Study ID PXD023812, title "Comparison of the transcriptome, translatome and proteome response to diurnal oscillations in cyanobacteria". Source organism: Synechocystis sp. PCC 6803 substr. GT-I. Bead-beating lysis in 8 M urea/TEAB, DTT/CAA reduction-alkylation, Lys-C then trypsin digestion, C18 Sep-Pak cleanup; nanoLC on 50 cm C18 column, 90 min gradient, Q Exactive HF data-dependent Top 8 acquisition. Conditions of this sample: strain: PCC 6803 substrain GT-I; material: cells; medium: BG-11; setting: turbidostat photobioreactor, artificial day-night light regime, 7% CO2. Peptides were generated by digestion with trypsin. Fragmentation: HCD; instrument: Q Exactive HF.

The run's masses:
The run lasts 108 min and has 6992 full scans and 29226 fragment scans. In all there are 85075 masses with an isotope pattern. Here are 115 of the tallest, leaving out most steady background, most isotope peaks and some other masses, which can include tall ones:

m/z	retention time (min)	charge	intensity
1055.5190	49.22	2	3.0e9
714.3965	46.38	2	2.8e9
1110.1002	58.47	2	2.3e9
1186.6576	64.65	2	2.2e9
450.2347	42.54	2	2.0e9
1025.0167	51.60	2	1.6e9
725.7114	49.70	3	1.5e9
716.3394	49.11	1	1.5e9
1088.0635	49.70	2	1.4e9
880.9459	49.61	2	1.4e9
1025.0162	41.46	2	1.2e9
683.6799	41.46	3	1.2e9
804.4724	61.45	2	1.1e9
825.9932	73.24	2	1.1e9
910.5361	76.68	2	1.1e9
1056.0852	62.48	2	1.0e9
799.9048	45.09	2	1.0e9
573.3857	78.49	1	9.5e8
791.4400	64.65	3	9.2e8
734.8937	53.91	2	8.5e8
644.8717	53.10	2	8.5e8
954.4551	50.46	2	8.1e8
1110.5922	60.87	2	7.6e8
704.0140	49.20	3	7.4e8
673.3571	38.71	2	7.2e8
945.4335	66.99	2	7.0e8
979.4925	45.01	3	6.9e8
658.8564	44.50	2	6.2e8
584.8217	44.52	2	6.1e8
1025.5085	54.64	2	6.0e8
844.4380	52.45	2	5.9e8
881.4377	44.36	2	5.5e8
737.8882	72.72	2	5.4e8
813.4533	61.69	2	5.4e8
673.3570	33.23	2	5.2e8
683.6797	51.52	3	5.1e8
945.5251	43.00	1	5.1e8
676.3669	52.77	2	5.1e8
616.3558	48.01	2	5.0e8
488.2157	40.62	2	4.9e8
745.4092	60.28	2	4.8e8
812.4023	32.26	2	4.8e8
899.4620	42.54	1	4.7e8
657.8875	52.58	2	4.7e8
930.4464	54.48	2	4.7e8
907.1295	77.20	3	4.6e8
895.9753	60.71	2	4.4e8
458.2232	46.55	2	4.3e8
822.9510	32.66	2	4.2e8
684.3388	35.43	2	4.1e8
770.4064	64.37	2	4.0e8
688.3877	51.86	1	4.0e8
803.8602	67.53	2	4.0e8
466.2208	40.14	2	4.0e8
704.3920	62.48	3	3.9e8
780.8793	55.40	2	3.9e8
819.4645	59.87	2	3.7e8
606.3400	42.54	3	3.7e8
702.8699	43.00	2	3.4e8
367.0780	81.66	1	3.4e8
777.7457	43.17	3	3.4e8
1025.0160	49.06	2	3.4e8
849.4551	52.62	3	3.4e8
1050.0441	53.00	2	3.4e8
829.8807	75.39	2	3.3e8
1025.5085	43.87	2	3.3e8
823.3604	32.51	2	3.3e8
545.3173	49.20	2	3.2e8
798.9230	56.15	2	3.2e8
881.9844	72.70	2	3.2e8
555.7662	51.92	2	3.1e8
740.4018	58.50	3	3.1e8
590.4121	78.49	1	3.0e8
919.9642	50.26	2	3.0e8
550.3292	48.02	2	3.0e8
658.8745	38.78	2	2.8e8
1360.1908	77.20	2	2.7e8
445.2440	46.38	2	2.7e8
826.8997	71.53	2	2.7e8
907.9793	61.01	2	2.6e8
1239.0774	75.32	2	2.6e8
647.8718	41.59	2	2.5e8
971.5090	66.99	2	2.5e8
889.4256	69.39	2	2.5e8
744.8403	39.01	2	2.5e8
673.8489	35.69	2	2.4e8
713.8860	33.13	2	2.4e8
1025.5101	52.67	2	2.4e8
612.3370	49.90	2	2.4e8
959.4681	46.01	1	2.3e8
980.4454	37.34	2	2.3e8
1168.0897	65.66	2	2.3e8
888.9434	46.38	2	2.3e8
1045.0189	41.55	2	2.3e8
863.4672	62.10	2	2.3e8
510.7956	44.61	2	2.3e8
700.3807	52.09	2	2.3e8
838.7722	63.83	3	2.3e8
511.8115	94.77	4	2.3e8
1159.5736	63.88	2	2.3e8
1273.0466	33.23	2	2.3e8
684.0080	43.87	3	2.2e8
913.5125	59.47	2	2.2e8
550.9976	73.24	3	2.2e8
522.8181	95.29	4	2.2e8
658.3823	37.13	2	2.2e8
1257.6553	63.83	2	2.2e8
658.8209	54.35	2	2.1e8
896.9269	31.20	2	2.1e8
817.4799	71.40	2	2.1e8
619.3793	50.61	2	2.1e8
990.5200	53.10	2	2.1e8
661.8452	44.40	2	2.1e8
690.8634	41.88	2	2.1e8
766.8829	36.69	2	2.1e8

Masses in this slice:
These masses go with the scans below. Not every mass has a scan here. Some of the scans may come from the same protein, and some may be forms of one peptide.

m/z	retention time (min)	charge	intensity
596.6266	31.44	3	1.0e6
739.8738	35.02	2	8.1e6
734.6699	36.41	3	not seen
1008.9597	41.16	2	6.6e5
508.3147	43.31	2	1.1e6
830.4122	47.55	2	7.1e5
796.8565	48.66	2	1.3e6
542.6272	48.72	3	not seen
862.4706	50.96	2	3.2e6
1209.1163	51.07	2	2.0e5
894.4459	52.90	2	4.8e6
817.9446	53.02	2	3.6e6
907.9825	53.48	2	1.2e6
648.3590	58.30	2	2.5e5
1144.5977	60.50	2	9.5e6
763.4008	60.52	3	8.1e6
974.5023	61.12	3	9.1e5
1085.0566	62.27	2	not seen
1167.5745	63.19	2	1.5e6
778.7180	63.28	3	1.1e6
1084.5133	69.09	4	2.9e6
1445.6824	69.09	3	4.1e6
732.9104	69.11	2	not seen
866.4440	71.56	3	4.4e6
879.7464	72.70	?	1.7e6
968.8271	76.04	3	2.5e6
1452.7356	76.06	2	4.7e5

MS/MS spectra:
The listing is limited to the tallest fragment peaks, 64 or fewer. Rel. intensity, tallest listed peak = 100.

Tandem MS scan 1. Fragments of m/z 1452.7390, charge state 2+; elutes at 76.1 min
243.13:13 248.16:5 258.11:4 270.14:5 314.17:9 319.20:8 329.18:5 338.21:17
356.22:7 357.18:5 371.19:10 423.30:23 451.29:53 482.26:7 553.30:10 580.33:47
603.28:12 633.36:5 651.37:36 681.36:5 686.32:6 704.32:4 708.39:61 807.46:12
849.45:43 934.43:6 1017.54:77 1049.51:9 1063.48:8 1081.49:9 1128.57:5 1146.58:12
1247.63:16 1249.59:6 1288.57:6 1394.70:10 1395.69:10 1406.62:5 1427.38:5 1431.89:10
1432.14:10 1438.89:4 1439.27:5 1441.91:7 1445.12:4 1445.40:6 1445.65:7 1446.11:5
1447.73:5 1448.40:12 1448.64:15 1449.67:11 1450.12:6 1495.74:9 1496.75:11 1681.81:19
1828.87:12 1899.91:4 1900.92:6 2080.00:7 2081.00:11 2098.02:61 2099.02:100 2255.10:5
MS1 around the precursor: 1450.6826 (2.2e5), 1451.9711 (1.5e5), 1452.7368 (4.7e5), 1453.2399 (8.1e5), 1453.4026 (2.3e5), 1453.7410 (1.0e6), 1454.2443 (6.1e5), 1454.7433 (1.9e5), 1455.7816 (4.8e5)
Identified fragments:
m/z 243.13: int. IE
m/z 248.16: y2
m/z 258.11: int. EAG
m/z 270.14: int. PTA
m/z 314.17: int. IEA
m/z 319.20: y3
m/z 338.21: b3
m/z 356.22: int. LIE
m/z 357.18: int. EAGV
m/z 371.19: int. IEAG
m/z 423.30: a4
m/z 451.29: b4
m/z 482.26: y4
m/z 553.30: y5
m/z 580.33: b5
m/z 603.28: int. PTAFGE
m/z 633.36: b6-H2O
m/z 651.37: b6
m/z 681.36: y6
m/z 708.39: b7
m/z 807.46: b8
m/z 849.45: y8
m/z 1017.54: y10
m/z 1049.51: y20²⁺
m/z 1128.57: y11-H2O
m/z 1146.58: y11
m/z 1247.63: y12
m/z 1394.70: y13
m/z 1495.74: y14
m/z 1496.75: y14 iso1
m/z 1681.81: y16
m/z 1828.87: y17
m/z 1899.91: y18
m/z 1900.92: y18 iso1
m/z 2080.00: y20-H2O
m/z 2081.00: y20-NH3
m/z 2098.02: y20
m/z 2099.02: y20 iso1
Sequence: [Gln->pyro-Glu]-QLLIEAGVPTAFGETFTEPAPAQAYATK (prob. 0.99)
From: Phosphoribosylamine--glycine ligase (purD, P74232)

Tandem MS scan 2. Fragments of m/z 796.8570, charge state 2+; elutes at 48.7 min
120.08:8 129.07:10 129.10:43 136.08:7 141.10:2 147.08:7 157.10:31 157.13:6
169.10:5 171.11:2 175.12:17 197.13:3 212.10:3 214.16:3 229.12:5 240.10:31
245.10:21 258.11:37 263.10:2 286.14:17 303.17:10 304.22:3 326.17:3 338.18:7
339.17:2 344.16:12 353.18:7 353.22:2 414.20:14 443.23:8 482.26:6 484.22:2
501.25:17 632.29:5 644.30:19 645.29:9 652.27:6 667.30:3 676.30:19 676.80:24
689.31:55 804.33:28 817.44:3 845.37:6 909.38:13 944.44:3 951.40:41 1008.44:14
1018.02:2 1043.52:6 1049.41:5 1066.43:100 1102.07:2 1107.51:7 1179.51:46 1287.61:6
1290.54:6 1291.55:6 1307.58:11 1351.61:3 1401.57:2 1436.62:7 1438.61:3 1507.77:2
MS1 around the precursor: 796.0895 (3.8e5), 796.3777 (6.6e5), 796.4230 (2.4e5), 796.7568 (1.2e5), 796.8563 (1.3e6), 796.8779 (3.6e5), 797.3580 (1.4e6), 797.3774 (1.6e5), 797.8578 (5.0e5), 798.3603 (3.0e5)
Identified fragments:
m/z 120.08: imm F
m/z 129.10: a2
m/z 136.08: imm Y
m/z 157.10: b2
m/z 175.12: y1
m/z 229.12: int. VE
m/z 240.10: int. EQ-H2O
m/z 258.11: int. EQ
m/z 263.10: int. DF
m/z 286.14: b3
m/z 338.18: y2
m/z 414.20: b4
m/z 484.22: y3-NH3
m/z 501.25: y3
m/z 632.29: y4
m/z 689.31: y5
m/z 804.33: y6
m/z 951.40: y7
m/z 1049.41: y8-NH3
m/z 1066.43: y8
m/z 1179.51: y9
m/z 1290.54: y10-NH3
m/z 1291.55: y10-NH3 iso1
m/z 1307.58: y10
m/z 1401.57: b12-NH3
m/z 1436.62: y11
Sequence: GVEQIDFDGMYYR (prob. 0.99)
From: Phosphoribosylamine--glycine ligase (purD, P74232)

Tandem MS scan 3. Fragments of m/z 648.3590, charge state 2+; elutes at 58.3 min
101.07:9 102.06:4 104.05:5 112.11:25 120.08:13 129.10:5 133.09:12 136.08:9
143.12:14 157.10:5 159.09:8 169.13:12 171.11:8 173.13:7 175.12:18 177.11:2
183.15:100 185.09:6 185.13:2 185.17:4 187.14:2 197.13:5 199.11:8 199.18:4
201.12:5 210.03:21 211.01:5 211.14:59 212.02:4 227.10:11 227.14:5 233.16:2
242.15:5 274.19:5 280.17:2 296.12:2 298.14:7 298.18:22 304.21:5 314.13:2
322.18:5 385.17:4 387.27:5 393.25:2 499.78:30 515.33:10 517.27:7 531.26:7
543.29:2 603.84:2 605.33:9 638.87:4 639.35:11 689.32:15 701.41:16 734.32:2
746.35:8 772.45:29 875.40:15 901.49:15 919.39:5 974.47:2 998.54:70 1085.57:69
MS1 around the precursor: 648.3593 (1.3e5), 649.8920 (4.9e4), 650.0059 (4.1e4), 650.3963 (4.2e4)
Identified fragments:
m/z 101.07: imm Q
m/z 102.06: imm E
m/z 157.10: int. SP-CO
m/z 159.09: imm W
m/z 173.13: int. LS-CO
m/z 175.12: y1
m/z 183.15: a2
m/z 185.09: int. SP
m/z 199.11: int. PE-CO
m/z 201.12: int. LS
m/z 211.14: b2
m/z 227.10: int. PE
m/z 242.15: int. QL
m/z 274.19: y2
m/z 280.17: b3-H2O
m/z 296.12: int. SPE-H2O
m/z 298.14: int. PEA
m/z 298.18: b3
m/z 314.13: int. SPE
m/z 385.17: int. SPEA
m/z 387.27: y3
m/z 499.78: y8²⁺
m/z 515.33: y4
m/z 543.29: y9²⁺
m/z 639.35: parent-H2O²⁺
m/z 701.41: y5
m/z 772.45: y6
m/z 901.49: y7
m/z 998.54: y8
m/z 1085.57: y9
Sequence: [Delta:H(2)C(2)]-ALSPEAWQLVR (prob. 0.65)
From: Sll0529 protein (sll0529, Q55517), if the peptide is right

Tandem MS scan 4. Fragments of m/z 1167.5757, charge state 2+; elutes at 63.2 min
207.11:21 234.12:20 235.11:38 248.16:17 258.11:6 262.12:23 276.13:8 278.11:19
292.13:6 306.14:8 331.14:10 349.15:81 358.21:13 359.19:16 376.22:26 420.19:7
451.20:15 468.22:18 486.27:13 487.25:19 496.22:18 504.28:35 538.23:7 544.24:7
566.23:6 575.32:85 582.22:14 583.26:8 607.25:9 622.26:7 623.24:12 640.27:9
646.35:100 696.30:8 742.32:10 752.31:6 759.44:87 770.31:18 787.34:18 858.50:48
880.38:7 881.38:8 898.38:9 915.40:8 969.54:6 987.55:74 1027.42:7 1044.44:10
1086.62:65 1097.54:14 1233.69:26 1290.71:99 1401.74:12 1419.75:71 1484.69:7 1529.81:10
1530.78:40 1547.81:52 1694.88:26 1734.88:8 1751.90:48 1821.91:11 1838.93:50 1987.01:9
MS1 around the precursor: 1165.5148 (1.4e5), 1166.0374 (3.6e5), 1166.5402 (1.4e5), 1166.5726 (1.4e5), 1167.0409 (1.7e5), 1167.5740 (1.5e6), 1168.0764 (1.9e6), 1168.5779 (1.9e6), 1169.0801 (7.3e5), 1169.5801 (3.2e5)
Identified fragments:
m/z 207.11: a2
m/z 234.12: int. NF-CO
m/z 235.11: b2
m/z 248.16: y2
m/z 258.11: int. QE
m/z 262.12: int. NF
m/z 276.13: int. FQ
m/z 278.11: int. YN
m/z 292.13: int. FSG
m/z 331.14: b3-H2O
m/z 349.15: b3
m/z 358.21: y3-H2O
m/z 359.19: y3-NH3
m/z 376.22: y3
m/z 420.19: int. SGFQ
m/z 468.22: a4
m/z 486.27: y4-H2O
m/z 487.25: y4-NH3
m/z 496.22: b4
m/z 504.28: y4
m/z 566.23: b5-NH3
m/z 575.32: y5
m/z 622.26: b6-H2O
m/z 623.24: b6-NH3
m/z 640.27: b6
m/z 646.35: y6
m/z 759.44: y7
m/z 770.31: b7-NH3
m/z 787.34: b7
m/z 858.50: y8
m/z 898.38: b8-NH3
m/z 915.40: b8
m/z 969.54: y9-H2O
m/z 987.55: y9
m/z 1027.42: b9-NH3
m/z 1044.44: b9
m/z 1086.62: y10
m/z 1233.69: y11
m/z 1290.71: y12
m/z 1401.74: y13-H2O
m/z 1419.75: y13
m/z 1529.81: y14-H2O
m/z 1530.78: y14-NH3
m/z 1547.81: y14
m/z 1694.88: y15
m/z 1734.88: y16-NH3
m/z 1751.90: y16
m/z 1821.91: y17-NH3
m/z 1838.93: y17
Sequence: AYNFSGFQEGFVEVLAAQQTK (prob. 0.99)
From: Glucose-1-phosphate adenylyltransferase (glgC, P52415)

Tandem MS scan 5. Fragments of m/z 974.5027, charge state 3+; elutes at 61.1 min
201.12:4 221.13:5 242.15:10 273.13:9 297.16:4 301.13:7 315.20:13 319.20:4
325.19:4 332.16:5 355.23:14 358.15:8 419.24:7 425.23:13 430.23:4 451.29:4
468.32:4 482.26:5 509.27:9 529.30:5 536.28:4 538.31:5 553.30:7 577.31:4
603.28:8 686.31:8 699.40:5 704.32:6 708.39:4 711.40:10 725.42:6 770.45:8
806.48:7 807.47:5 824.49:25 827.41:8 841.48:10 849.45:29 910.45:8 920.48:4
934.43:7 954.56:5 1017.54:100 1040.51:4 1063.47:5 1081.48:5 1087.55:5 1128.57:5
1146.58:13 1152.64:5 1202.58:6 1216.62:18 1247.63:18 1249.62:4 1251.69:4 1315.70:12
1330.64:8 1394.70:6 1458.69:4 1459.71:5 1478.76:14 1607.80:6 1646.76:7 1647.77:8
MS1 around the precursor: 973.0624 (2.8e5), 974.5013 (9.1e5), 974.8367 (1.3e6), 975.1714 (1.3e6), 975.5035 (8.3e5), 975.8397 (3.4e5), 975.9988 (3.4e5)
Compared with scan 1, this peptide measures about 17.02 Da heavier. Shared peaks include scan 1's y3, y4, y5, y8, y10, y11, y12 and y13. Shifted by that mass: scan 1's b3 to 355.23, b4 to 468.32, b7 to 725.42, b8 to 824.49.
Identified fragments:
m/z 242.15: b2
m/z 297.16: int. PAQ
m/z 319.20: y3
m/z 325.19: int. AGVP
m/z 355.23: b3
m/z 425.23: y8²⁺
m/z 451.29: b4-NH3
m/z 468.32: b4
m/z 482.26: y4
m/z 509.27: y10²⁺
m/z 536.28: int. PAPAQA
m/z 553.30: y5
m/z 603.28: int. PTAFGE
m/z 708.39: b7-NH3
m/z 725.42: b7
m/z 806.48: b8-H2O
m/z 824.49: b8
m/z 849.45: y8
m/z 920.48: y9
m/z 1017.54: y10
m/z 1040.51: y20-H2O²⁺
m/z 1128.57: y11-H2O
m/z 1146.58: y11
m/z 1247.63: y12
m/z 1394.70: y13
Sequence: QLLIEAGVPTAFGETFTEPAPAQAYATK (prob. 0.99)
From: Phosphoribosylamine--glycine ligase (purD, P74232)

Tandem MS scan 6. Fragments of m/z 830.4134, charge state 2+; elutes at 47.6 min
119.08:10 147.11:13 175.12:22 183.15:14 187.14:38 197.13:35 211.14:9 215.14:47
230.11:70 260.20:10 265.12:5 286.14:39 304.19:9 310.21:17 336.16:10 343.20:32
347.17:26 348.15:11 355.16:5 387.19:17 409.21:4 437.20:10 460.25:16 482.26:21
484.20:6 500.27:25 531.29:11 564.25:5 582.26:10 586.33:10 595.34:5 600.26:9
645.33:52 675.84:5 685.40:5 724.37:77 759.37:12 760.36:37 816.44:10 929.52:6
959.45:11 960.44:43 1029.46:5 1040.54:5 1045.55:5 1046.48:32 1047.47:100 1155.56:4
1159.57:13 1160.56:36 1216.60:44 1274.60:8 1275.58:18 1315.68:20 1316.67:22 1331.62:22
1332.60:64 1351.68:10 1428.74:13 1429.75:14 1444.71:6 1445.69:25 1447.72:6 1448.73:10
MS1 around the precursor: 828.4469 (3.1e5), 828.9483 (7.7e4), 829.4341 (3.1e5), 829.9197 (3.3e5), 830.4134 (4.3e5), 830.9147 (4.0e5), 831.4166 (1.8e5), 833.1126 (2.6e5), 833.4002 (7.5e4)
Identified fragments:
m/z 175.12: y1
m/z 187.14: a2
m/z 197.13: b2-H2O
m/z 215.14: b2
m/z 286.14: int. LGD
m/z 310.21: b3-H2O
m/z 347.17: y3
m/z 387.19: int. TLGD
m/z 460.25: y4
m/z 482.26: b5-H2O
m/z 500.27: b5
m/z 531.29: y5
m/z 595.34: b6-H2O
m/z 645.33: y6
m/z 760.36: y7
m/z 960.44: y9
m/z 1029.46: y10-H2O
m/z 1047.47: y10
m/z 1160.56: y11
m/z 1275.58: y12
m/z 1332.60: y13
m/z 1445.69: y14
Sequence: ITLGDLSEAN[Deamidated]NALGDR (prob. 0.98)
From: Slr1342 protein (slr1342, P74079)

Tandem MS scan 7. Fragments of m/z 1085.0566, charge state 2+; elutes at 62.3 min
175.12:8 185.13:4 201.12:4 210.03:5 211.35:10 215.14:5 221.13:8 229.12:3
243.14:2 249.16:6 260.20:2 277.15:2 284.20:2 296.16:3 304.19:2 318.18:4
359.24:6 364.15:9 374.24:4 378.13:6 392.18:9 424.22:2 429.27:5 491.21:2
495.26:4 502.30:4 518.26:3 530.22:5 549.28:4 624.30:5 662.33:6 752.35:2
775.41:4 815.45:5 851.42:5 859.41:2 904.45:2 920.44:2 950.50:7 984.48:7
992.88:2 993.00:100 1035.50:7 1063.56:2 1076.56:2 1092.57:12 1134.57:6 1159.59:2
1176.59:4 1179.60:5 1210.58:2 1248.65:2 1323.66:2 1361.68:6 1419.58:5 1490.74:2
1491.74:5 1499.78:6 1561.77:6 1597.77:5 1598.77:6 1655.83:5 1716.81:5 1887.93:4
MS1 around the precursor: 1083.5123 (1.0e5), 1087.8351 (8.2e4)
Identified fragments:
m/z 185.13: b2
m/z 215.14: int. EI-CO
m/z 243.14: int. EI
m/z 260.20: y2
m/z 296.16: int. PPT
m/z 374.24: y3
m/z 424.22: int. PPTQ
m/z 495.26: int. PPTQA
m/z 502.30: y4
m/z 624.30: int. PPTQAE
m/z 662.33: y5
m/z 775.41: y6
m/z 904.45: y7
m/z 984.48: y17-NH3²⁺
m/z 993.00: y17²⁺
m/z 1035.50: y8
m/z 1134.57: y9
m/z 1490.74: y12
m/z 1561.77: y13
m/z 1887.93: y16
Sequence: ALPPTQAEQVVMEIC[Carbamidomethyl]QNLK (prob. 0.99)
From: Slr1342 protein (slr1342, P74079)

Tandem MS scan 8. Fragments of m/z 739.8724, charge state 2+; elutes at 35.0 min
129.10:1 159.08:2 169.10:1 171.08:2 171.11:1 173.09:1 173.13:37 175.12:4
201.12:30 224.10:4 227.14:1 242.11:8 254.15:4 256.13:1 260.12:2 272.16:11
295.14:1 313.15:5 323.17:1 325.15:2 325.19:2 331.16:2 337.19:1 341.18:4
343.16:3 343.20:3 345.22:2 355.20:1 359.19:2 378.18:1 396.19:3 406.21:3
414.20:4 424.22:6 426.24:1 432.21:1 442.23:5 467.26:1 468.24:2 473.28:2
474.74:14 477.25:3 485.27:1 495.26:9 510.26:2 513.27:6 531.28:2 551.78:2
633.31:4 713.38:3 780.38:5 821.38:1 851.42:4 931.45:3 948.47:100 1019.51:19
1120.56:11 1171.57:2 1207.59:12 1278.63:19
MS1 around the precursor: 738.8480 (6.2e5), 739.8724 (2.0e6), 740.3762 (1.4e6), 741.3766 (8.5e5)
Identified fragments:
m/z 159.08: int. AS
m/z 169.10: int. AP
m/z 171.11: int. VA
m/z 173.09: int. TA
m/z 173.13: a2
m/z 175.12: y1
m/z 201.12: b2
m/z 242.11: int. AST-H2O
m/z 254.15: b3-H2O
m/z 260.12: int. AST
m/z 272.16: b3
m/z 331.16: int. ASTA
m/z 341.18: b4-H2O
m/z 345.22: y3
m/z 359.19: b4
m/z 442.23: b5-H2O
m/z 473.28: y4
m/z 474.74: y8²⁺
m/z 510.26: y9²⁺
m/z 513.27: b6-H2O
m/z 531.28: b6
m/z 551.78: y10-H2O²⁺
m/z 633.31: y5
m/z 780.38: y6
m/z 851.42: y7
m/z 931.45: y8-NH3
m/z 948.47: y8
m/z 1019.51: y9
m/z 1120.56: y10
m/z 1207.59: y11
m/z 1278.63: y12
Sequence: TVASTAPAFC[Carbamidomethyl]QGIR (prob. 0.99)
From: Sll0529 protein (sll0529, Q55517)

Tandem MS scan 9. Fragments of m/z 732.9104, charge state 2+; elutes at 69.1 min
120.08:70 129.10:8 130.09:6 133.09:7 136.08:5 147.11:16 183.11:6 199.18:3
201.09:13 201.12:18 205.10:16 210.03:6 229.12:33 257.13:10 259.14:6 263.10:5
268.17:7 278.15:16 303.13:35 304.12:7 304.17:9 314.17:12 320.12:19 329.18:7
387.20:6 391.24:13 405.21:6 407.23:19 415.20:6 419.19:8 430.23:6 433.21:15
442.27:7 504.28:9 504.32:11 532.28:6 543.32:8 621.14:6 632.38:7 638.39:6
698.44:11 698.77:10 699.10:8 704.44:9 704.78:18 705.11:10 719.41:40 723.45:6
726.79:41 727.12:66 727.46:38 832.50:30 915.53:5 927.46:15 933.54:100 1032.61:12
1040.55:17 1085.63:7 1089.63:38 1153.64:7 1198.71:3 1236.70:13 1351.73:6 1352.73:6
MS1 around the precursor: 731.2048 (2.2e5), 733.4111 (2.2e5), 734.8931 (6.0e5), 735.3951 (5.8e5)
Identified fragments:
m/z 120.08: imm F
m/z 129.10: y1-H2O
m/z 130.09: y1-NH3
m/z 147.11: y1
m/z 201.12: a2
m/z 205.10: int. FG
m/z 229.12: b2
m/z 263.10: int. DF
m/z 278.15: y2
m/z 304.17: int. FGV
m/z 320.12: int. DFG
m/z 329.18: int. LSQ
m/z 391.24: y3
m/z 405.21: a4
m/z 415.20: b4-H2O
m/z 419.19: int. DFGV
m/z 430.23: int. TLSQ
m/z 433.21: b4
m/z 442.27: int. LSQL
m/z 504.28: a5
m/z 504.32: y4
m/z 532.28: b5
m/z 632.38: y5
m/z 719.41: y6
m/z 832.50: y7
m/z 915.53: y8-H2O
m/z 933.54: y8
m/z 1032.61: y9
m/z 1089.63: y10
m/z 1236.70: y11
m/z 1351.73: y12
m/z 1352.73: y12 iso1
Sequence: LDFGVTLSQLLMK (prob. 0.99)
From: Slr1342 protein (slr1342, P74079)

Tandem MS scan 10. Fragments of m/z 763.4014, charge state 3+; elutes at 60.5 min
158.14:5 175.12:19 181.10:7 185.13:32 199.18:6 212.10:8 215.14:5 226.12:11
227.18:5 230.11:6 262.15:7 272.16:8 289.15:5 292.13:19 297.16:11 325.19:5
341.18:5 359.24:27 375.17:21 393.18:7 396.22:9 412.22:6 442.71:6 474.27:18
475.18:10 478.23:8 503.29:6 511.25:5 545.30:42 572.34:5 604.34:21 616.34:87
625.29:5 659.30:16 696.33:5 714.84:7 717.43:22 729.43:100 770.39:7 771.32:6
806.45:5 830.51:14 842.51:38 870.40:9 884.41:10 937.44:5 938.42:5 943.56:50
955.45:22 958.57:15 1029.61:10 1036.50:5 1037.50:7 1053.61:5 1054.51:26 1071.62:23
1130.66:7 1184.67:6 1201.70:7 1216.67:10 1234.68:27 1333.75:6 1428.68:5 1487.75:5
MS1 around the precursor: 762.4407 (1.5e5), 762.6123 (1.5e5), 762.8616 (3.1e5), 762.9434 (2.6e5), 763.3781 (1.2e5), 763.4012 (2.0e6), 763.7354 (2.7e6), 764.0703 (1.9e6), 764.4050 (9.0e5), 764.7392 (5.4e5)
Identified fragments:
m/z 175.12: y1
m/z 185.13: b2
m/z 199.18: int. LL-CO
m/z 212.10: int. QT-H2O
m/z 215.14: int. TL
m/z 226.12: int. PQ
m/z 227.18: int. LL
m/z 230.11: int. QT
m/z 272.16: b3
m/z 292.13: int. YQ
m/z 297.16: int. PQA
m/z 341.18: b4-H2O
m/z 359.24: y3
m/z 375.17: int. YQT-H2O
m/z 393.18: int. YQT
m/z 396.22: int. PQAV
m/z 412.22: b5-H2O
m/z 474.27: y4
m/z 545.30: y5
m/z 616.34: y6
m/z 659.30: b7
m/z 729.43: y7
m/z 806.45: y15-H2O²⁺
m/z 842.51: y8
m/z 884.41: b9
m/z 937.44: b10-H2O
m/z 938.42: b10-NH3
m/z 943.56: y9
m/z 955.45: b10
m/z 1037.50: b11-NH3
m/z 1053.61: y10-H2O
m/z 1054.51: b11
m/z 1071.62: y10
m/z 1216.67: y11-H2O
m/z 1234.68: y11
m/z 1333.75: y12
m/z 1428.68: b14-H2O
Sequence: AISSANDPQAVYQTLLAADALR (prob. 0.99)
From: Sll0529 protein (sll0529, Q55517)

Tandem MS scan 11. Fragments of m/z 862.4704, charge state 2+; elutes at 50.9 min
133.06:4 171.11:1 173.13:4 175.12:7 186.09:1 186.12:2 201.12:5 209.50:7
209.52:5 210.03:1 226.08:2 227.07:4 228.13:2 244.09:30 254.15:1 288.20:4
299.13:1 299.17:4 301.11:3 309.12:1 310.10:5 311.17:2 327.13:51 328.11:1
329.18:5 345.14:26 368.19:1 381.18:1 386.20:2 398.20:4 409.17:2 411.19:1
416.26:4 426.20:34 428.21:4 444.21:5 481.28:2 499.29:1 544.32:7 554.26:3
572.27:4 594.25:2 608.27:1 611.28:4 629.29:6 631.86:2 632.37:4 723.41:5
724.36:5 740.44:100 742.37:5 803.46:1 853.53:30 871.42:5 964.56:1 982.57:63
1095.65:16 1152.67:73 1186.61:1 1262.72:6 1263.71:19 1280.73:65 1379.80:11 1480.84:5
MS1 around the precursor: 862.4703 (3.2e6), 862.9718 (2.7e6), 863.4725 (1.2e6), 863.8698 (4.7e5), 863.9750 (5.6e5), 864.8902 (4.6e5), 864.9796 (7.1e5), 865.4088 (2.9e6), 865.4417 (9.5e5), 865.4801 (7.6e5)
Identified fragments:
m/z 171.11: int. GI
m/z 173.13: int. TV-CO
m/z 175.12: y1
m/z 186.09: int. QG
m/z 201.12: int. TV
m/z 226.08: b2-H2O
m/z 227.07: b2-NH3
m/z 228.13: int. VQ
m/z 244.09: b2
m/z 288.20: y2
m/z 299.17: int. QGI
m/z 311.17: int. QTV-H2O
m/z 327.13: b3-H2O
m/z 328.11: b3-NH3
m/z 329.18: int. QTV
m/z 345.14: b3
m/z 386.20: int. TVQG
m/z 416.26: y3
m/z 426.20: b4-H2O
m/z 428.21: int. QGIE
m/z 444.21: b4
m/z 544.32: y4
m/z 554.26: b5-H2O
m/z 572.27: b5
m/z 611.28: b6-H2O
m/z 629.29: b6
m/z 631.86: y11-H2O²⁺
m/z 723.41: y6-NH3
m/z 724.36: b7-H2O
m/z 740.44: y6
m/z 742.37: b7
m/z 853.53: y7
m/z 871.42: b8
m/z 964.56: y8-H2O
m/z 982.57: y8
m/z 1095.65: y9
m/z 1152.67: y10
m/z 1262.72: y11-H2O
m/z 1263.71: y11-NH3
m/z 1280.73: y11
m/z 1379.80: y12
m/z 1480.84: y13
Sequence: DQTVQGIEIPVQQLR (prob. 0.99)
From: Slr1342 protein (slr1342, P74079)

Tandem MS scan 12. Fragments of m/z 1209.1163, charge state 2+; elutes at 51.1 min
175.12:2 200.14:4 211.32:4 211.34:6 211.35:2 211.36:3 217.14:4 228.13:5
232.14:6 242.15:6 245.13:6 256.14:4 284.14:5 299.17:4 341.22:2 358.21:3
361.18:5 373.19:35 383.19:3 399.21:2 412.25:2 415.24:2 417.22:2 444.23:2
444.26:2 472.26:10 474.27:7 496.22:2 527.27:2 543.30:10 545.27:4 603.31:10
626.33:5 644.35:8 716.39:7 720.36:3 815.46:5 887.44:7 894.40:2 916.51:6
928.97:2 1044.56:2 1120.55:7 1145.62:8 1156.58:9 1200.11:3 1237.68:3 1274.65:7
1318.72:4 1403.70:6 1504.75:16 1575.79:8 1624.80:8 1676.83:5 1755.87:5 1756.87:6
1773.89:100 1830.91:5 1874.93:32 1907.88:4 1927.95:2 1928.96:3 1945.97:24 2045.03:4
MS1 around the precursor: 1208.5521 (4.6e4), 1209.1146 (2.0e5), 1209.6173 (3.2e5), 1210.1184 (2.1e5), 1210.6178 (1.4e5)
Identified fragments:
m/z 175.12: y1
m/z 200.14: int. QV-CO
m/z 217.14: a2
m/z 228.13: int. QV
m/z 232.14: y2
m/z 242.15: int. LQ
m/z 245.13: b2
m/z 299.17: int. QVA
m/z 341.22: int. LQV
m/z 361.18: y3
m/z 373.19: b3
m/z 412.25: int. LQVA
m/z 444.26: a4
m/z 472.26: b4
m/z 474.27: y4
m/z 543.30: b5
m/z 603.31: y5
m/z 626.33: b6-H2O
m/z 644.35: b6
m/z 716.39: y6
m/z 815.46: y7
m/z 887.44: y16²⁺
m/z 916.51: y8
m/z 928.97: y17-H2O²⁺
m/z 1044.56: y9
m/z 1145.62: y10
m/z 1200.11: parent-H2O²⁺
m/z 1274.65: y11
m/z 1403.70: y12
m/z 1504.75: y13
m/z 1575.79: y14
m/z 1676.83: y15
m/z 1755.87: y16-H2O
m/z 1756.87: y16-NH3
m/z 1773.89: y16
m/z 1874.93: y17
m/z 1927.95: y18-H2O
m/z 1928.96: y18-NH3
m/z 1945.97: y18
m/z 2045.03: y19
Sequence: MLQVATPTATEETQTVIEIEGR (prob. 0.99)
From: UDP-N-acetylglucosamine 1-carboxyvinyltransferase (murA, Q55673)

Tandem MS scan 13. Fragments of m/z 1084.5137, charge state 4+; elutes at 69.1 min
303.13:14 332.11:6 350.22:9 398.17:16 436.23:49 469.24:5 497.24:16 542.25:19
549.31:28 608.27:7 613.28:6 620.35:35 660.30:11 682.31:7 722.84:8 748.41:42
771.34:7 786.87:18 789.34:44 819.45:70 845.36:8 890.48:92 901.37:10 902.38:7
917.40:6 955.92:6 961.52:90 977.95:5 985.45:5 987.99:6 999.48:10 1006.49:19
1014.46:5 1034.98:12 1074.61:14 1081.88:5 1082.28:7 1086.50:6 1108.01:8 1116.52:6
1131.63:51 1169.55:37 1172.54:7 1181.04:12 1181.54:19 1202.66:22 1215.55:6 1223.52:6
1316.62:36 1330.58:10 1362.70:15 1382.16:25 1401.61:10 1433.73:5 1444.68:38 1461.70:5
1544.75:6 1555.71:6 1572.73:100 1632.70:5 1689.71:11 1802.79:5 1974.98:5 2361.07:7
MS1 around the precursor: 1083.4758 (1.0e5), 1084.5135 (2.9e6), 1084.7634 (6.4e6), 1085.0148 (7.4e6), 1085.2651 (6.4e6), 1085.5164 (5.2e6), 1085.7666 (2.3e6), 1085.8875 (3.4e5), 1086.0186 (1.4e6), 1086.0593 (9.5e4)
Identified fragments:
m/z 332.11: int. SED
m/z 350.22: b3
m/z 398.17: int. QPN[Deamidated]G
m/z 436.23: y4
m/z 497.24: int. PN[Deamidated]GQV
m/z 542.25: int. PTVDE
m/z 549.31: y5
m/z 613.28: int. PLSEDA
m/z 620.35: y6
m/z 660.30: int. PN[Deamidated]GQVY
m/z 722.84: b12²⁺
m/z 748.41: y7
m/z 786.87: b13²⁺
m/z 819.45: y8
m/z 890.48: y9
m/z 961.52: y10
m/z 985.45: b17²⁺
m/z 987.99: y20²⁺
m/z 1006.49: b9
m/z 1034.98: b18²⁺
m/z 1074.61: y11
m/z 1108.01: b19-NH3²⁺
m/z 1116.52: b19²⁺
m/z 1131.63: y12
m/z 1169.55: b10
m/z 1181.04: b20²⁺
m/z 1181.54: b20²⁺ iso1
m/z 1202.66: y13
m/z 1316.62: b11
m/z 1362.70: y14
m/z 1382.16: y27²⁺
m/z 1433.73: y15
m/z 1444.68: b12
m/z 1555.71: b13-NH3
m/z 1572.73: b13
m/z 1974.98: y20
m/z 2361.07: b20
Sequence: IVHPTVDEDYFQQPN[Deamidated]GQVYEPLSEDAC[Carbamidomethyl]AGLAAAQALFGGR (prob. 0.90)
From: Sll0529 protein (sll0529, Q55517)

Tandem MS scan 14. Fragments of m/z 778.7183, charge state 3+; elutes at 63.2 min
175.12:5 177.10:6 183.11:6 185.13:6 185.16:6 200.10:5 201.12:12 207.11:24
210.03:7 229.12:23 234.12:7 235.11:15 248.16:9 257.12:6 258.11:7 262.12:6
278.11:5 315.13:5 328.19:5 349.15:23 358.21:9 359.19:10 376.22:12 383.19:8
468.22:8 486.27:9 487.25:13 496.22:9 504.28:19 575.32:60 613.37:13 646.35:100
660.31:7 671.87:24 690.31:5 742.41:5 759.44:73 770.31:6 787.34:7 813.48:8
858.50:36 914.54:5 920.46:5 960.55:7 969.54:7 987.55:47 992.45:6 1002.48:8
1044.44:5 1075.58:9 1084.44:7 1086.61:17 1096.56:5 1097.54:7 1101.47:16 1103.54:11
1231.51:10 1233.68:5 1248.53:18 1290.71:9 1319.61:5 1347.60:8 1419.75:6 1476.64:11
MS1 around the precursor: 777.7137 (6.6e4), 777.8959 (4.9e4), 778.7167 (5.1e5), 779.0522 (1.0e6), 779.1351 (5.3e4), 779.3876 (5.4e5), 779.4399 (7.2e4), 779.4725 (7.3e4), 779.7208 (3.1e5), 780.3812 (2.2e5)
The same neutral mass as scan 4, at another charge and at about the same time. Shared peaks include scan 4's y6, y7, y8, y9, y10, y11, y12 and y13.
Identified fragments:
m/z 185.13: int. LA
m/z 200.10: int. AQ
m/z 201.12: int. VE-CO
m/z 207.11: a2
m/z 229.12: int. VE
m/z 234.12: int. NF-CO
m/z 235.11: b2
m/z 248.16: y2
m/z 257.12: int. QQ
m/z 258.11: int. QE
m/z 262.12: int. NF
m/z 278.11: int. YN
m/z 315.13: int. QEG
m/z 328.19: int. VEV
m/z 349.15: b3
m/z 358.21: y3-H2O
m/z 359.19: y3-NH3
m/z 376.22: y3
m/z 468.22: a4
m/z 486.27: y4-H2O
m/z 487.25: y4-NH3
m/z 496.22: b4
m/z 504.28: y4
m/z 575.32: y5
m/z 646.35: y6
m/z 742.41: y7-NH3
m/z 759.44: y7
m/z 770.31: b7-NH3
m/z 787.34: b7
m/z 858.50: y8
m/z 969.54: y9-H2O
m/z 987.55: y9
m/z 1044.44: b9
m/z 1084.44: b10-NH3
m/z 1086.61: y10
m/z 1101.47: b10
m/z 1231.51: b11-NH3
m/z 1233.68: y11
m/z 1248.53: b11
m/z 1290.71: y12
m/z 1319.61: a12
m/z 1347.60: b12
m/z 1419.75: y13
m/z 1476.64: b13
Sequence: AYNFSGFQEGFVEVLAAQQTK (prob. 0.99)
From: Glucose-1-phosphate adenylyltransferase (glgC, P52415)

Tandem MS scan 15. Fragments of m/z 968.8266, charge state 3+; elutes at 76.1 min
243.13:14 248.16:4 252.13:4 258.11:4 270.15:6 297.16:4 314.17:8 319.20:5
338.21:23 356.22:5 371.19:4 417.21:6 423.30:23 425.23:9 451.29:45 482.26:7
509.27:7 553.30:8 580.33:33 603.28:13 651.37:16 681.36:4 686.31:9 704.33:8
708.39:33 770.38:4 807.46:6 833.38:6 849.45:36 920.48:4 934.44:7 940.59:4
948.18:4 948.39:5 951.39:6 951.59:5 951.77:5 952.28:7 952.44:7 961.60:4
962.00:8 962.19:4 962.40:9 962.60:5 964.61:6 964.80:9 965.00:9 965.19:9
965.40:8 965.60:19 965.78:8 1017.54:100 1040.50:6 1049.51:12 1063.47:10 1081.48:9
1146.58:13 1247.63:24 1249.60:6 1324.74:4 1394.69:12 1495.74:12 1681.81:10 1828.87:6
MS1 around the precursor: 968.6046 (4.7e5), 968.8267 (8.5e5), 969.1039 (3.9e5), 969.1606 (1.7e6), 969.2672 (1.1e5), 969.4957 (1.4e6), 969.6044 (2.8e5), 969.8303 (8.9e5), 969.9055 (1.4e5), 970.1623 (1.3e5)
Same neutral mass as scan 1, in a different charge state and at about the same time. Shared peaks include that scan's y10, y11, y12, y13, y14, y16, y17 and y20²⁺.
Identified fragments:
m/z 243.13: int. IE
m/z 248.16: y2
m/z 252.13: int. PTA-H2O
m/z 258.11: int. EAG
m/z 270.15: int. PTA
m/z 297.16: int. PAQ
m/z 314.17: int. IEA
m/z 319.20: y3
m/z 338.21: b3
m/z 356.22: int. LIE
m/z 371.19: int. IEAG
m/z 417.21: int. PTAF
m/z 423.30: a4
m/z 425.23: y8²⁺
m/z 451.29: b4
m/z 482.26: y4
m/z 509.27: y10²⁺
m/z 553.30: y5
m/z 580.33: b5
m/z 603.28: int. PTAFGE
m/z 651.37: b6
m/z 681.36: y6
m/z 708.39: b7
m/z 807.46: b8
m/z 849.45: y8
m/z 920.48: y9
m/z 1017.54: y10
m/z 1040.50: y20-H2O²⁺
m/z 1049.51: y20²⁺
m/z 1146.58: y11
m/z 1247.63: y12
m/z 1394.69: y13
m/z 1495.74: y14
m/z 1681.81: y16
m/z 1828.87: y17
Sequence: [Gln->pyro-Glu]-QLLIEAGVPTAFGETFTEPAPAQAYATK (prob. 0.99)
From: Phosphoribosylamine--glycine ligase (purD, P74232)

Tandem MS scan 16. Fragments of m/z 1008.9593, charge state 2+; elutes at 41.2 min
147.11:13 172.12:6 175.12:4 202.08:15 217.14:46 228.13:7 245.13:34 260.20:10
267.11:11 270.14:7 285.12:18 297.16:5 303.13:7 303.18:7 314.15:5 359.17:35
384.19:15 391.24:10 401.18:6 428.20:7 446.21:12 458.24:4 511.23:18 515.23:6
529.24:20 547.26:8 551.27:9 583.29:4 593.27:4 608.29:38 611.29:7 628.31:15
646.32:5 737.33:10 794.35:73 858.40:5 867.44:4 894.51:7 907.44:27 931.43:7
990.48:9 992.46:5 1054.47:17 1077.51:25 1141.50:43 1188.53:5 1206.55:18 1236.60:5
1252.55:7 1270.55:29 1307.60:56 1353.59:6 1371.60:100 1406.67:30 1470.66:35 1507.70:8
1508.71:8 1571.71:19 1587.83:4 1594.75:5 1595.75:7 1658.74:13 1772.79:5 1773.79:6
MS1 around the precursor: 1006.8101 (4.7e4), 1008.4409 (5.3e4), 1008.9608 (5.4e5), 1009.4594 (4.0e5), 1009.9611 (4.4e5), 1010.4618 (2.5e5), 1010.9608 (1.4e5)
Identified fragments:
m/z 147.11: y1
m/z 202.08: int. NS
m/z 217.14: a2
m/z 228.13: int. LN
m/z 245.13: b2
m/z 260.20: y2
m/z 285.12: int. NST-H2O
m/z 303.13: int. NST
m/z 359.17: b3
m/z 391.24: y3
m/z 428.20: b4-H2O
m/z 446.21: b4
m/z 529.24: b5-H2O
m/z 547.26: b5
m/z 551.27: y4
m/z 608.29: y5
m/z 628.31: b6-H2O
m/z 646.32: b6
m/z 737.33: y6
m/z 794.35: y7
m/z 858.40: b8-H2O
m/z 907.44: y8
m/z 990.48: y9-CH4SO
m/z 1054.47: y9
m/z 1077.51: y10-CH4SO
m/z 1141.50: y10
m/z 1206.55: y11-CH4SO
m/z 1270.55: y11
m/z 1307.60: y12-CH4SO
m/z 1353.59: y12-H2O
m/z 1371.60: y12
m/z 1406.67: y13-CH4SO
m/z 1470.66: y13
m/z 1571.71: y14
m/z 1594.75: y15-CH4SO
m/z 1595.75: y15-CH4SO iso1
m/z 1658.74: y15
m/z 1772.79: y16
m/z 1773.79: y16 iso1
Sequence: MLNSTVTESM[Oxidation]IGEGC[Carbamidomethyl]MIK (prob. 0.99)
From: Glucose-1-phosphate adenylyltransferase (glgC, P52415)

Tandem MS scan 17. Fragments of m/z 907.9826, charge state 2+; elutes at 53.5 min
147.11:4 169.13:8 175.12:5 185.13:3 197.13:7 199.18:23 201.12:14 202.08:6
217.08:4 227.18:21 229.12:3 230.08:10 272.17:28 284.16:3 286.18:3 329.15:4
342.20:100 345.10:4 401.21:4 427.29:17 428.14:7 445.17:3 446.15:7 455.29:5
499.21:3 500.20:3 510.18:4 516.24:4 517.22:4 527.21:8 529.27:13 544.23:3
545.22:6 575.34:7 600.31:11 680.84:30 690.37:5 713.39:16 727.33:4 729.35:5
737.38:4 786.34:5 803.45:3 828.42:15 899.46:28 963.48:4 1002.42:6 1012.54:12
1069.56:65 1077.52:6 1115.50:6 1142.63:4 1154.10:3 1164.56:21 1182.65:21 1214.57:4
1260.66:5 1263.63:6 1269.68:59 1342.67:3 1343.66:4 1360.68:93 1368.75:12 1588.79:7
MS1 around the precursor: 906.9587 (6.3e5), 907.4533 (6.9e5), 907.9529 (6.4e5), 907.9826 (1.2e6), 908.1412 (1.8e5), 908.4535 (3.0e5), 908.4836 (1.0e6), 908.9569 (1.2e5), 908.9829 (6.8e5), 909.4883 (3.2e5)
Identified fragments:
m/z 147.11: y1
m/z 169.13: int. PV-CO
m/z 197.13: int. PV
m/z 199.18: a2
m/z 201.12: int. ID-CO
m/z 202.08: int. SN
m/z 217.08: int. SE
m/z 227.18: b2
m/z 229.12: int. ID
m/z 284.16: int. PVS
m/z 342.20: b3
m/z 427.29: a4
m/z 455.29: b4
m/z 575.34: y5
m/z 680.84: y12²⁺
m/z 690.37: y6
m/z 737.38: y13²⁺
m/z 803.45: y7
m/z 963.48: y8
m/z 1077.52: y9
m/z 1164.56: y10
m/z 1263.63: y11
m/z 1342.67: y12-H2O
m/z 1343.66: y12-NH3
m/z 1360.68: y12
m/z 1588.79: y14
Sequence: LIDIPVSNC[Carbamidomethyl]IN[Deamidated]SEIVK (prob. 0.99)
From: Glucose-1-phosphate adenylyltransferase (glgC, P52415)

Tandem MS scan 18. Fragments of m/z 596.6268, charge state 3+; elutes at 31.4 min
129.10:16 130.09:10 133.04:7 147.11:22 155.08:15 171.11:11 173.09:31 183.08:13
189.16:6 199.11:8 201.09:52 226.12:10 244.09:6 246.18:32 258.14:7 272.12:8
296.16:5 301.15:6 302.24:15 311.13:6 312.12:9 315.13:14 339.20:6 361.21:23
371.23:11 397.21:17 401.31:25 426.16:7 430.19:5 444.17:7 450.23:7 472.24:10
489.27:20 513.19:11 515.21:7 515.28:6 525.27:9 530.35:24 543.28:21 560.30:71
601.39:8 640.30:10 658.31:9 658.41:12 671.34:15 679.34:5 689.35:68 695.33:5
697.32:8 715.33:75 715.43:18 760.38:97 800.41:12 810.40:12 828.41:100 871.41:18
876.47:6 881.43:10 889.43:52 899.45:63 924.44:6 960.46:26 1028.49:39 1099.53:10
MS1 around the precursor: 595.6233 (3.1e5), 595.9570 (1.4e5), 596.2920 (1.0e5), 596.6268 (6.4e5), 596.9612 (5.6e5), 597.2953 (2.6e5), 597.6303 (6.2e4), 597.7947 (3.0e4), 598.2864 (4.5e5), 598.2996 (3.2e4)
Identified fragments:
m/z 129.10: y1-H2O
m/z 130.09: y1-NH3
m/z 147.11: y1
m/z 171.11: int. GL
m/z 173.09: int. AE-CO
m/z 183.08: int. AE-H2O
m/z 201.09: int. AE
m/z 244.09: int. QD
m/z 246.18: y2
m/z 272.12: int. AEA
m/z 301.15: b3
m/z 315.13: int. AQD
m/z 361.21: y3
m/z 430.19: b4
m/z 444.17: int. EAQD
m/z 450.23: b9²⁺
m/z 472.24: y4-NH3
m/z 489.27: y4
m/z 515.28: a5
m/z 525.27: b5-H2O
m/z 543.28: b5
m/z 560.30: y5
m/z 640.30: b6-H2O
m/z 658.31: b6
m/z 671.34: y6-H2O
m/z 689.35: y6
m/z 697.32: b7-H2O
m/z 715.33: b7
m/z 760.38: y7
m/z 800.41: a8
m/z 810.40: b8-H2O
m/z 828.41: b8
m/z 871.41: y8-H2O
m/z 881.43: b9-H2O
m/z 889.43: y8
m/z 899.45: b9
m/z 960.46: y9
m/z 1028.49: b10
m/z 1099.53: b11
Sequence: KGDEIN[Deamidated]GLAEAEAQDVK (prob. 0.99)
From: Phosphoribosylamine--glycine ligase (purD, P74232)

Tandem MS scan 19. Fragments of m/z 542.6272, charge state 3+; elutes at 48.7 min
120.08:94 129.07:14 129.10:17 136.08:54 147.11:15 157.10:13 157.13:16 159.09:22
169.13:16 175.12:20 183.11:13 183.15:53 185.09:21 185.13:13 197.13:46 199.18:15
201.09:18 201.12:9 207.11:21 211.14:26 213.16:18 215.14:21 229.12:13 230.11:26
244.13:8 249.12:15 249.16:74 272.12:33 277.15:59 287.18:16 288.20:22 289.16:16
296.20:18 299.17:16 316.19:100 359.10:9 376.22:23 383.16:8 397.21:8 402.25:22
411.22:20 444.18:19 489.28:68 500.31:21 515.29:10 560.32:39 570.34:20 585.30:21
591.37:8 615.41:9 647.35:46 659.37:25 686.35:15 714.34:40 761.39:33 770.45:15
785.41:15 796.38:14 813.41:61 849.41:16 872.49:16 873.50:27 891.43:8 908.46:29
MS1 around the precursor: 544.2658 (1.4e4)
Identified fragments:
m/z 120.08: imm F
m/z 136.08: imm Y
m/z 175.12: y1
m/z 249.16: a2
m/z 277.15: b2
m/z 289.16: y2
m/z 376.22: b3
m/z 402.25: y3
m/z 489.28: y4
m/z 560.32: y5
m/z 647.35: y6
m/z 761.39: y7
m/z 891.43: y8-NH3
m/z 908.46: y8
Sequence: IYVLTQFNSASLNR (prob. 0.99)
From: Glucose-1-phosphate adenylyltransferase (glgC, P52415)

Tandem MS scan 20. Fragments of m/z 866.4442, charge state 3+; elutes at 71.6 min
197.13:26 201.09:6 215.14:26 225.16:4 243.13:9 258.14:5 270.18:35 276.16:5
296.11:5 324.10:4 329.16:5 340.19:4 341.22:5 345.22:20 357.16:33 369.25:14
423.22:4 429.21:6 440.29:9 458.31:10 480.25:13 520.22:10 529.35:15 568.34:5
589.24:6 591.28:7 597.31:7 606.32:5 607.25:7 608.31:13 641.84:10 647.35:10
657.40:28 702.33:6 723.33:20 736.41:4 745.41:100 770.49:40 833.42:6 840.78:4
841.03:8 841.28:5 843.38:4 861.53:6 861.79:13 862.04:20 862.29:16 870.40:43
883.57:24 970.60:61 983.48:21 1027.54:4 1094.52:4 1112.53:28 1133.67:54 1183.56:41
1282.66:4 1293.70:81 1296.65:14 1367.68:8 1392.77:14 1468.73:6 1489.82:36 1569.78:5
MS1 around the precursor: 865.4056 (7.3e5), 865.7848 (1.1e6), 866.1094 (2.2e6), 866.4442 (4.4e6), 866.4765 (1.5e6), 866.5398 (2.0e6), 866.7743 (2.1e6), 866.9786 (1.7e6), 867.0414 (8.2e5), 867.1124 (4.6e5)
Identified fragments:
m/z 258.14: y2-H2O
m/z 270.18: b3
m/z 276.16: y2
m/z 369.25: b4
m/z 423.22: y3
m/z 440.29: b5
m/z 480.25: y4
m/z 568.34: b6
m/z 591.28: y5-NH3
m/z 608.31: y5
m/z 723.33: y6
m/z 870.40: y7
m/z 983.48: y8
m/z 1027.54: b11
m/z 1094.52: y9-H2O
m/z 1112.53: y9
m/z 1183.56: y10
m/z 1282.66: b14-H2O
m/z 1296.65: y11
m/z 1367.68: y12
m/z 1468.73: y13
m/z 1569.78: y14
Sequence: GVIVAQTSAEATTAIAELFDQGFEK at M+1 (prob. 0.99)
From: Phosphoribosylamine--glycine ligase (purD, P74232)

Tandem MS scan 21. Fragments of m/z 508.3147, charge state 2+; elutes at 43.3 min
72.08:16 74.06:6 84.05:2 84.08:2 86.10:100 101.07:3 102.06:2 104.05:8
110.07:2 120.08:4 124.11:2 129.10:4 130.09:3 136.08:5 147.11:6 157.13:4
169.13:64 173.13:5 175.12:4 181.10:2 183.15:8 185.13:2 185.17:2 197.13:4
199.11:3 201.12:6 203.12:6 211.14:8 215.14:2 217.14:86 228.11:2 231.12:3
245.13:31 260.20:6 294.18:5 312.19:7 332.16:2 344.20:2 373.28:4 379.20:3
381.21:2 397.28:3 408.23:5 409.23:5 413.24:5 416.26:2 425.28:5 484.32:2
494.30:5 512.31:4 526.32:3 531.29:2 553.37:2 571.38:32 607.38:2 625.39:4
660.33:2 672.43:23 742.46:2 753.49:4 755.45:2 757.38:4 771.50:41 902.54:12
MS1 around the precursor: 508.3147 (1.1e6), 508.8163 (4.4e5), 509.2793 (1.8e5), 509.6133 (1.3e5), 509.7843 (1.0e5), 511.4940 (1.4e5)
Identified fragments:
m/z 72.08: imm V
m/z 74.06: imm T
m/z 84.08: imm K-NH3
m/z 86.10: imm L/I
m/z 104.05: imm M
m/z 129.10: y1-H2O
m/z 130.09: y1-NH3
m/z 147.11: y1
m/z 173.13: int. VT-CO
m/z 181.10: int. TP-H2O
m/z 197.13: int. TL-H2O
m/z 199.11: int. TP
m/z 201.12: int. VT
m/z 203.12: int. MV-CO
m/z 215.14: int. TL
m/z 217.14: a2
m/z 231.12: int. MV
m/z 245.13: b2
m/z 260.20: y2
m/z 294.18: int. PTL-H2O
m/z 312.19: int. PTL
m/z 332.16: int. MVT
m/z 344.20: b3
m/z 373.28: y3
m/z 413.24: int. TPTL
m/z 425.28: int. PTLI
m/z 553.37: y5-H2O
m/z 571.38: y5
m/z 672.43: y6
m/z 753.49: y7-H2O
m/z 771.50: y7
m/z 902.54: y8
Sequence: IMVTPTLIK (prob. 0.99)
From: Circadian clock protein KaiB3 (kaiB3, Q55819)

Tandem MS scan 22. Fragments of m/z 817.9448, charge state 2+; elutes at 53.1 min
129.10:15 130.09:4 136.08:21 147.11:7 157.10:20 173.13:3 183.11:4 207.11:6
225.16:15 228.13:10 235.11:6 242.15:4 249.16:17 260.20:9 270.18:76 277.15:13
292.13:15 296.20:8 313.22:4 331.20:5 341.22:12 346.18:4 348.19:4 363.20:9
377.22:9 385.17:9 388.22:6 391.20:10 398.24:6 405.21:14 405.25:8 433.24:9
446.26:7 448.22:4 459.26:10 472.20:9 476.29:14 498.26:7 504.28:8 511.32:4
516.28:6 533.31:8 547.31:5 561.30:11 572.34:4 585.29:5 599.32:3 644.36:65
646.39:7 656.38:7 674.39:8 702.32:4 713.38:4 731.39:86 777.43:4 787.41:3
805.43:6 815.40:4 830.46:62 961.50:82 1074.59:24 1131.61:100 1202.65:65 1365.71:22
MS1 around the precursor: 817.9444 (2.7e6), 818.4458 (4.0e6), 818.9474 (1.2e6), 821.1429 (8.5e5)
Identified fragments:
m/z 129.10: a2
m/z 130.09: y1-NH3
m/z 136.08: imm Y
m/z 147.11: y1
m/z 157.10: b2
m/z 207.11: int. YA-CO
m/z 235.11: int. YA
m/z 242.15: int. AGL
m/z 249.16: int. LY-CO
m/z 260.20: y2
m/z 270.18: b3
m/z 277.15: int. LY
m/z 292.13: int. YAG
m/z 348.19: int. LYA
m/z 385.17: int. PTGE
m/z 405.21: int. LYAG
m/z 405.25: a4
m/z 433.24: b4
m/z 446.26: y4
m/z 476.29: a5
m/z 498.26: int. PTGEI
m/z 504.28: b5
m/z 533.31: a6
m/z 547.31: y5
m/z 561.30: b6
m/z 644.36: y6
m/z 646.39: a7
m/z 656.38: b7-H2O
m/z 674.39: b7
m/z 713.38: y7-H2O
m/z 731.39: y7
m/z 777.43: a8
m/z 787.41: b8-H2O
m/z 805.43: b8
m/z 830.46: y8
m/z 961.50: y9
m/z 1074.59: y10
m/z 1131.61: y11
m/z 1202.65: y12
m/z 1365.71: y13
Sequence: GVLYAGLMVSPTGEIK (prob. 0.99)
From: Phosphoribosylamine--glycine ligase (purD, P74232)

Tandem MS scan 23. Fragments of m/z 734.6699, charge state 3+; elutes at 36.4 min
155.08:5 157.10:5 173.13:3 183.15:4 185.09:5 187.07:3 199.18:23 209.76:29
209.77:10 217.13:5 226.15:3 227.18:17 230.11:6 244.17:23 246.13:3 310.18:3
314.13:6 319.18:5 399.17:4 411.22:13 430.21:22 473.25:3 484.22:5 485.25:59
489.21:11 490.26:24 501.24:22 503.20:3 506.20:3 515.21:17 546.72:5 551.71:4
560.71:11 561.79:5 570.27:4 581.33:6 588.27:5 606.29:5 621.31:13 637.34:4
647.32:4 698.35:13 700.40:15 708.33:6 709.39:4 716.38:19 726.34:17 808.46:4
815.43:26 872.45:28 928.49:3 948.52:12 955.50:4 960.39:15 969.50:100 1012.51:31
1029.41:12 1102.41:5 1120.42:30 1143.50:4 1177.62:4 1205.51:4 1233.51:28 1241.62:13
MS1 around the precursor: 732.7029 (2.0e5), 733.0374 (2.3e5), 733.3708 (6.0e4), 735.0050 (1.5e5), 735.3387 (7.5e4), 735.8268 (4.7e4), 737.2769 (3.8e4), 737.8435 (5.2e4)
Identified fragments:
m/z 155.08: int. PG
m/z 157.10: a2
m/z 185.09: b2
m/z 226.15: y2-H2O
m/z 230.11: int. GTA
m/z 244.17: y2
m/z 314.13: b3
m/z 399.17: b7²⁺
m/z 485.25: y11²⁺
m/z 551.71: b9-H2O²⁺
m/z 560.71: b9²⁺
m/z 700.40: y8
m/z 815.43: y9
m/z 872.45: y10
m/z 960.39: b8
m/z 969.50: y11
m/z 1102.41: b9-H2O
m/z 1120.42: b9
m/z 1205.51: a10
m/z 1233.51: b10
Sequence: SPEVSHC[Carbamidomethyl]YC[Carbamidomethyl]LPGN[Deamidated]GGTAGLPK (prob. 0.99)
From: Phosphoribosylamine--glycine ligase (purD, P74232)

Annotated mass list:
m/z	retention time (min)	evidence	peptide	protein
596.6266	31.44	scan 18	KGDEIN[Deamidated]GLAEAEAQDVK	purD
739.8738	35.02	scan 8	TVASTAPAFC[Carbamidomethyl]QGIR	Sll0529 protein (Q55517)
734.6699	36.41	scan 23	SPEVSHC[Carbamidomethyl]YC[Carbamidomethyl]LPGN[Deamidated]GGTAGLPK	purD
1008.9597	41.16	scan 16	MLNSTVTESM[Oxidation]IGEGC[Carbamidomethyl]MIK	glgC
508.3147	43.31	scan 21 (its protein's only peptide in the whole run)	IMVTPTLIK	kaiB3 (rests on one peptide)
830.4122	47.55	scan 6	ITLGDLSEAN[Deamidated]NALGDR	Slr1342 protein (P74079)
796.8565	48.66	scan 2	GVEQIDFDGMYYR	purD
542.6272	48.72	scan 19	IYVLTQFNSASLNR	glgC
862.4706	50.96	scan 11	DQTVQGIEIPVQQLR	Slr1342 protein (P74079)
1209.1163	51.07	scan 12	MLQVATPTATEETQTVIEIEGR	murA
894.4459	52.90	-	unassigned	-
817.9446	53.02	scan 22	GVLYAGLMVSPTGEIK	purD
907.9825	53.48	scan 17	LIDIPVSNC[Carbamidomethyl]IN[Deamidated]SEIVK	glgC
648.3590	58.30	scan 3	[Delta:H(2)C(2)]-ALSPEAWQLVR (uncertain)	Sll0529 protein (Q55517), if the peptide is right
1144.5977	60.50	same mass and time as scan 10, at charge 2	AISSANDPQAVYQTLLAADALR	Sll0529 protein (Q55517)
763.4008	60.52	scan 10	AISSANDPQAVYQTLLAADALR	Sll0529 protein (Q55517)
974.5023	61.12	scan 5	QLLIEAGVPTAFGETFTEPAPAQAYATK	purD
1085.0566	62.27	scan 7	ALPPTQAEQVVMEIC[Carbamidomethyl]QNLK	Slr1342 protein (P74079)
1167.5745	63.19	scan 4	AYNFSGFQEGFVEVLAAQQTK	glgC
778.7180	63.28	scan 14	AYNFSGFQEGFVEVLAAQQTK	glgC
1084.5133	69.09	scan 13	IVHPTVDEDYFQQPN[Deamidated]GQVYEPLSEDAC[Carbamidomethyl]AGLAAAQALFGGR	Sll0529 protein (Q55517)
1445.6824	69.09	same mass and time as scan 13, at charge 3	IVHPTVDEDYFQQPN[Deamidated]GQVYEPLSEDAC[Carbamidomethyl]AGLAAAQALFGGR	Sll0529 protein (Q55517)
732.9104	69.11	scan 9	LDFGVTLSQLLMK	Slr1342 protein (P74079)
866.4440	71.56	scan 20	GVIVAQTSAEATTAIAELFDQGFEK at M+1	purD
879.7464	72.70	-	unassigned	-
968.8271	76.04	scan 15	[Gln->pyro-Glu]-QLLIEAGVPTAFGETFTEPAPAQAYATK	purD
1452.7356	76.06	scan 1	[Gln->pyro-Glu]-QLLIEAGVPTAFGETFTEPAPAQAYATK	purD

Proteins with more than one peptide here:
- Scans 1, 2, 5, 15, 18, 20, 22 and 23: 6 peptides of Phosphoribosylamine--glycine ligase (purD, P74232). These scans cover residues 22-42, 110-137, 154-178, 263-278, 343-359 and 399-411 of its 419 residues.
- Scans 4, 14, 16, 17 and 19: 4 peptides of Glucose-1-phosphate adenylyltransferase (glgC, P52415). These scans cover residues 47-76, 81-101 and 311-328 of its 439 residues.
- Scans 6, 7, 9 and 11: 4 peptides of Slr1342 protein (slr1342, P74079). These scans cover residues 53-71, 180-195, 288-302 and 347-359 of its 445 residues.
- Scans 8, 10 and 13: 3 peptides of Sll0529 protein (sll0529, Q55517). These scans cover residues 2-15, 39-60 and 428-467 of its 731 residues. Scan 3 may belong here too.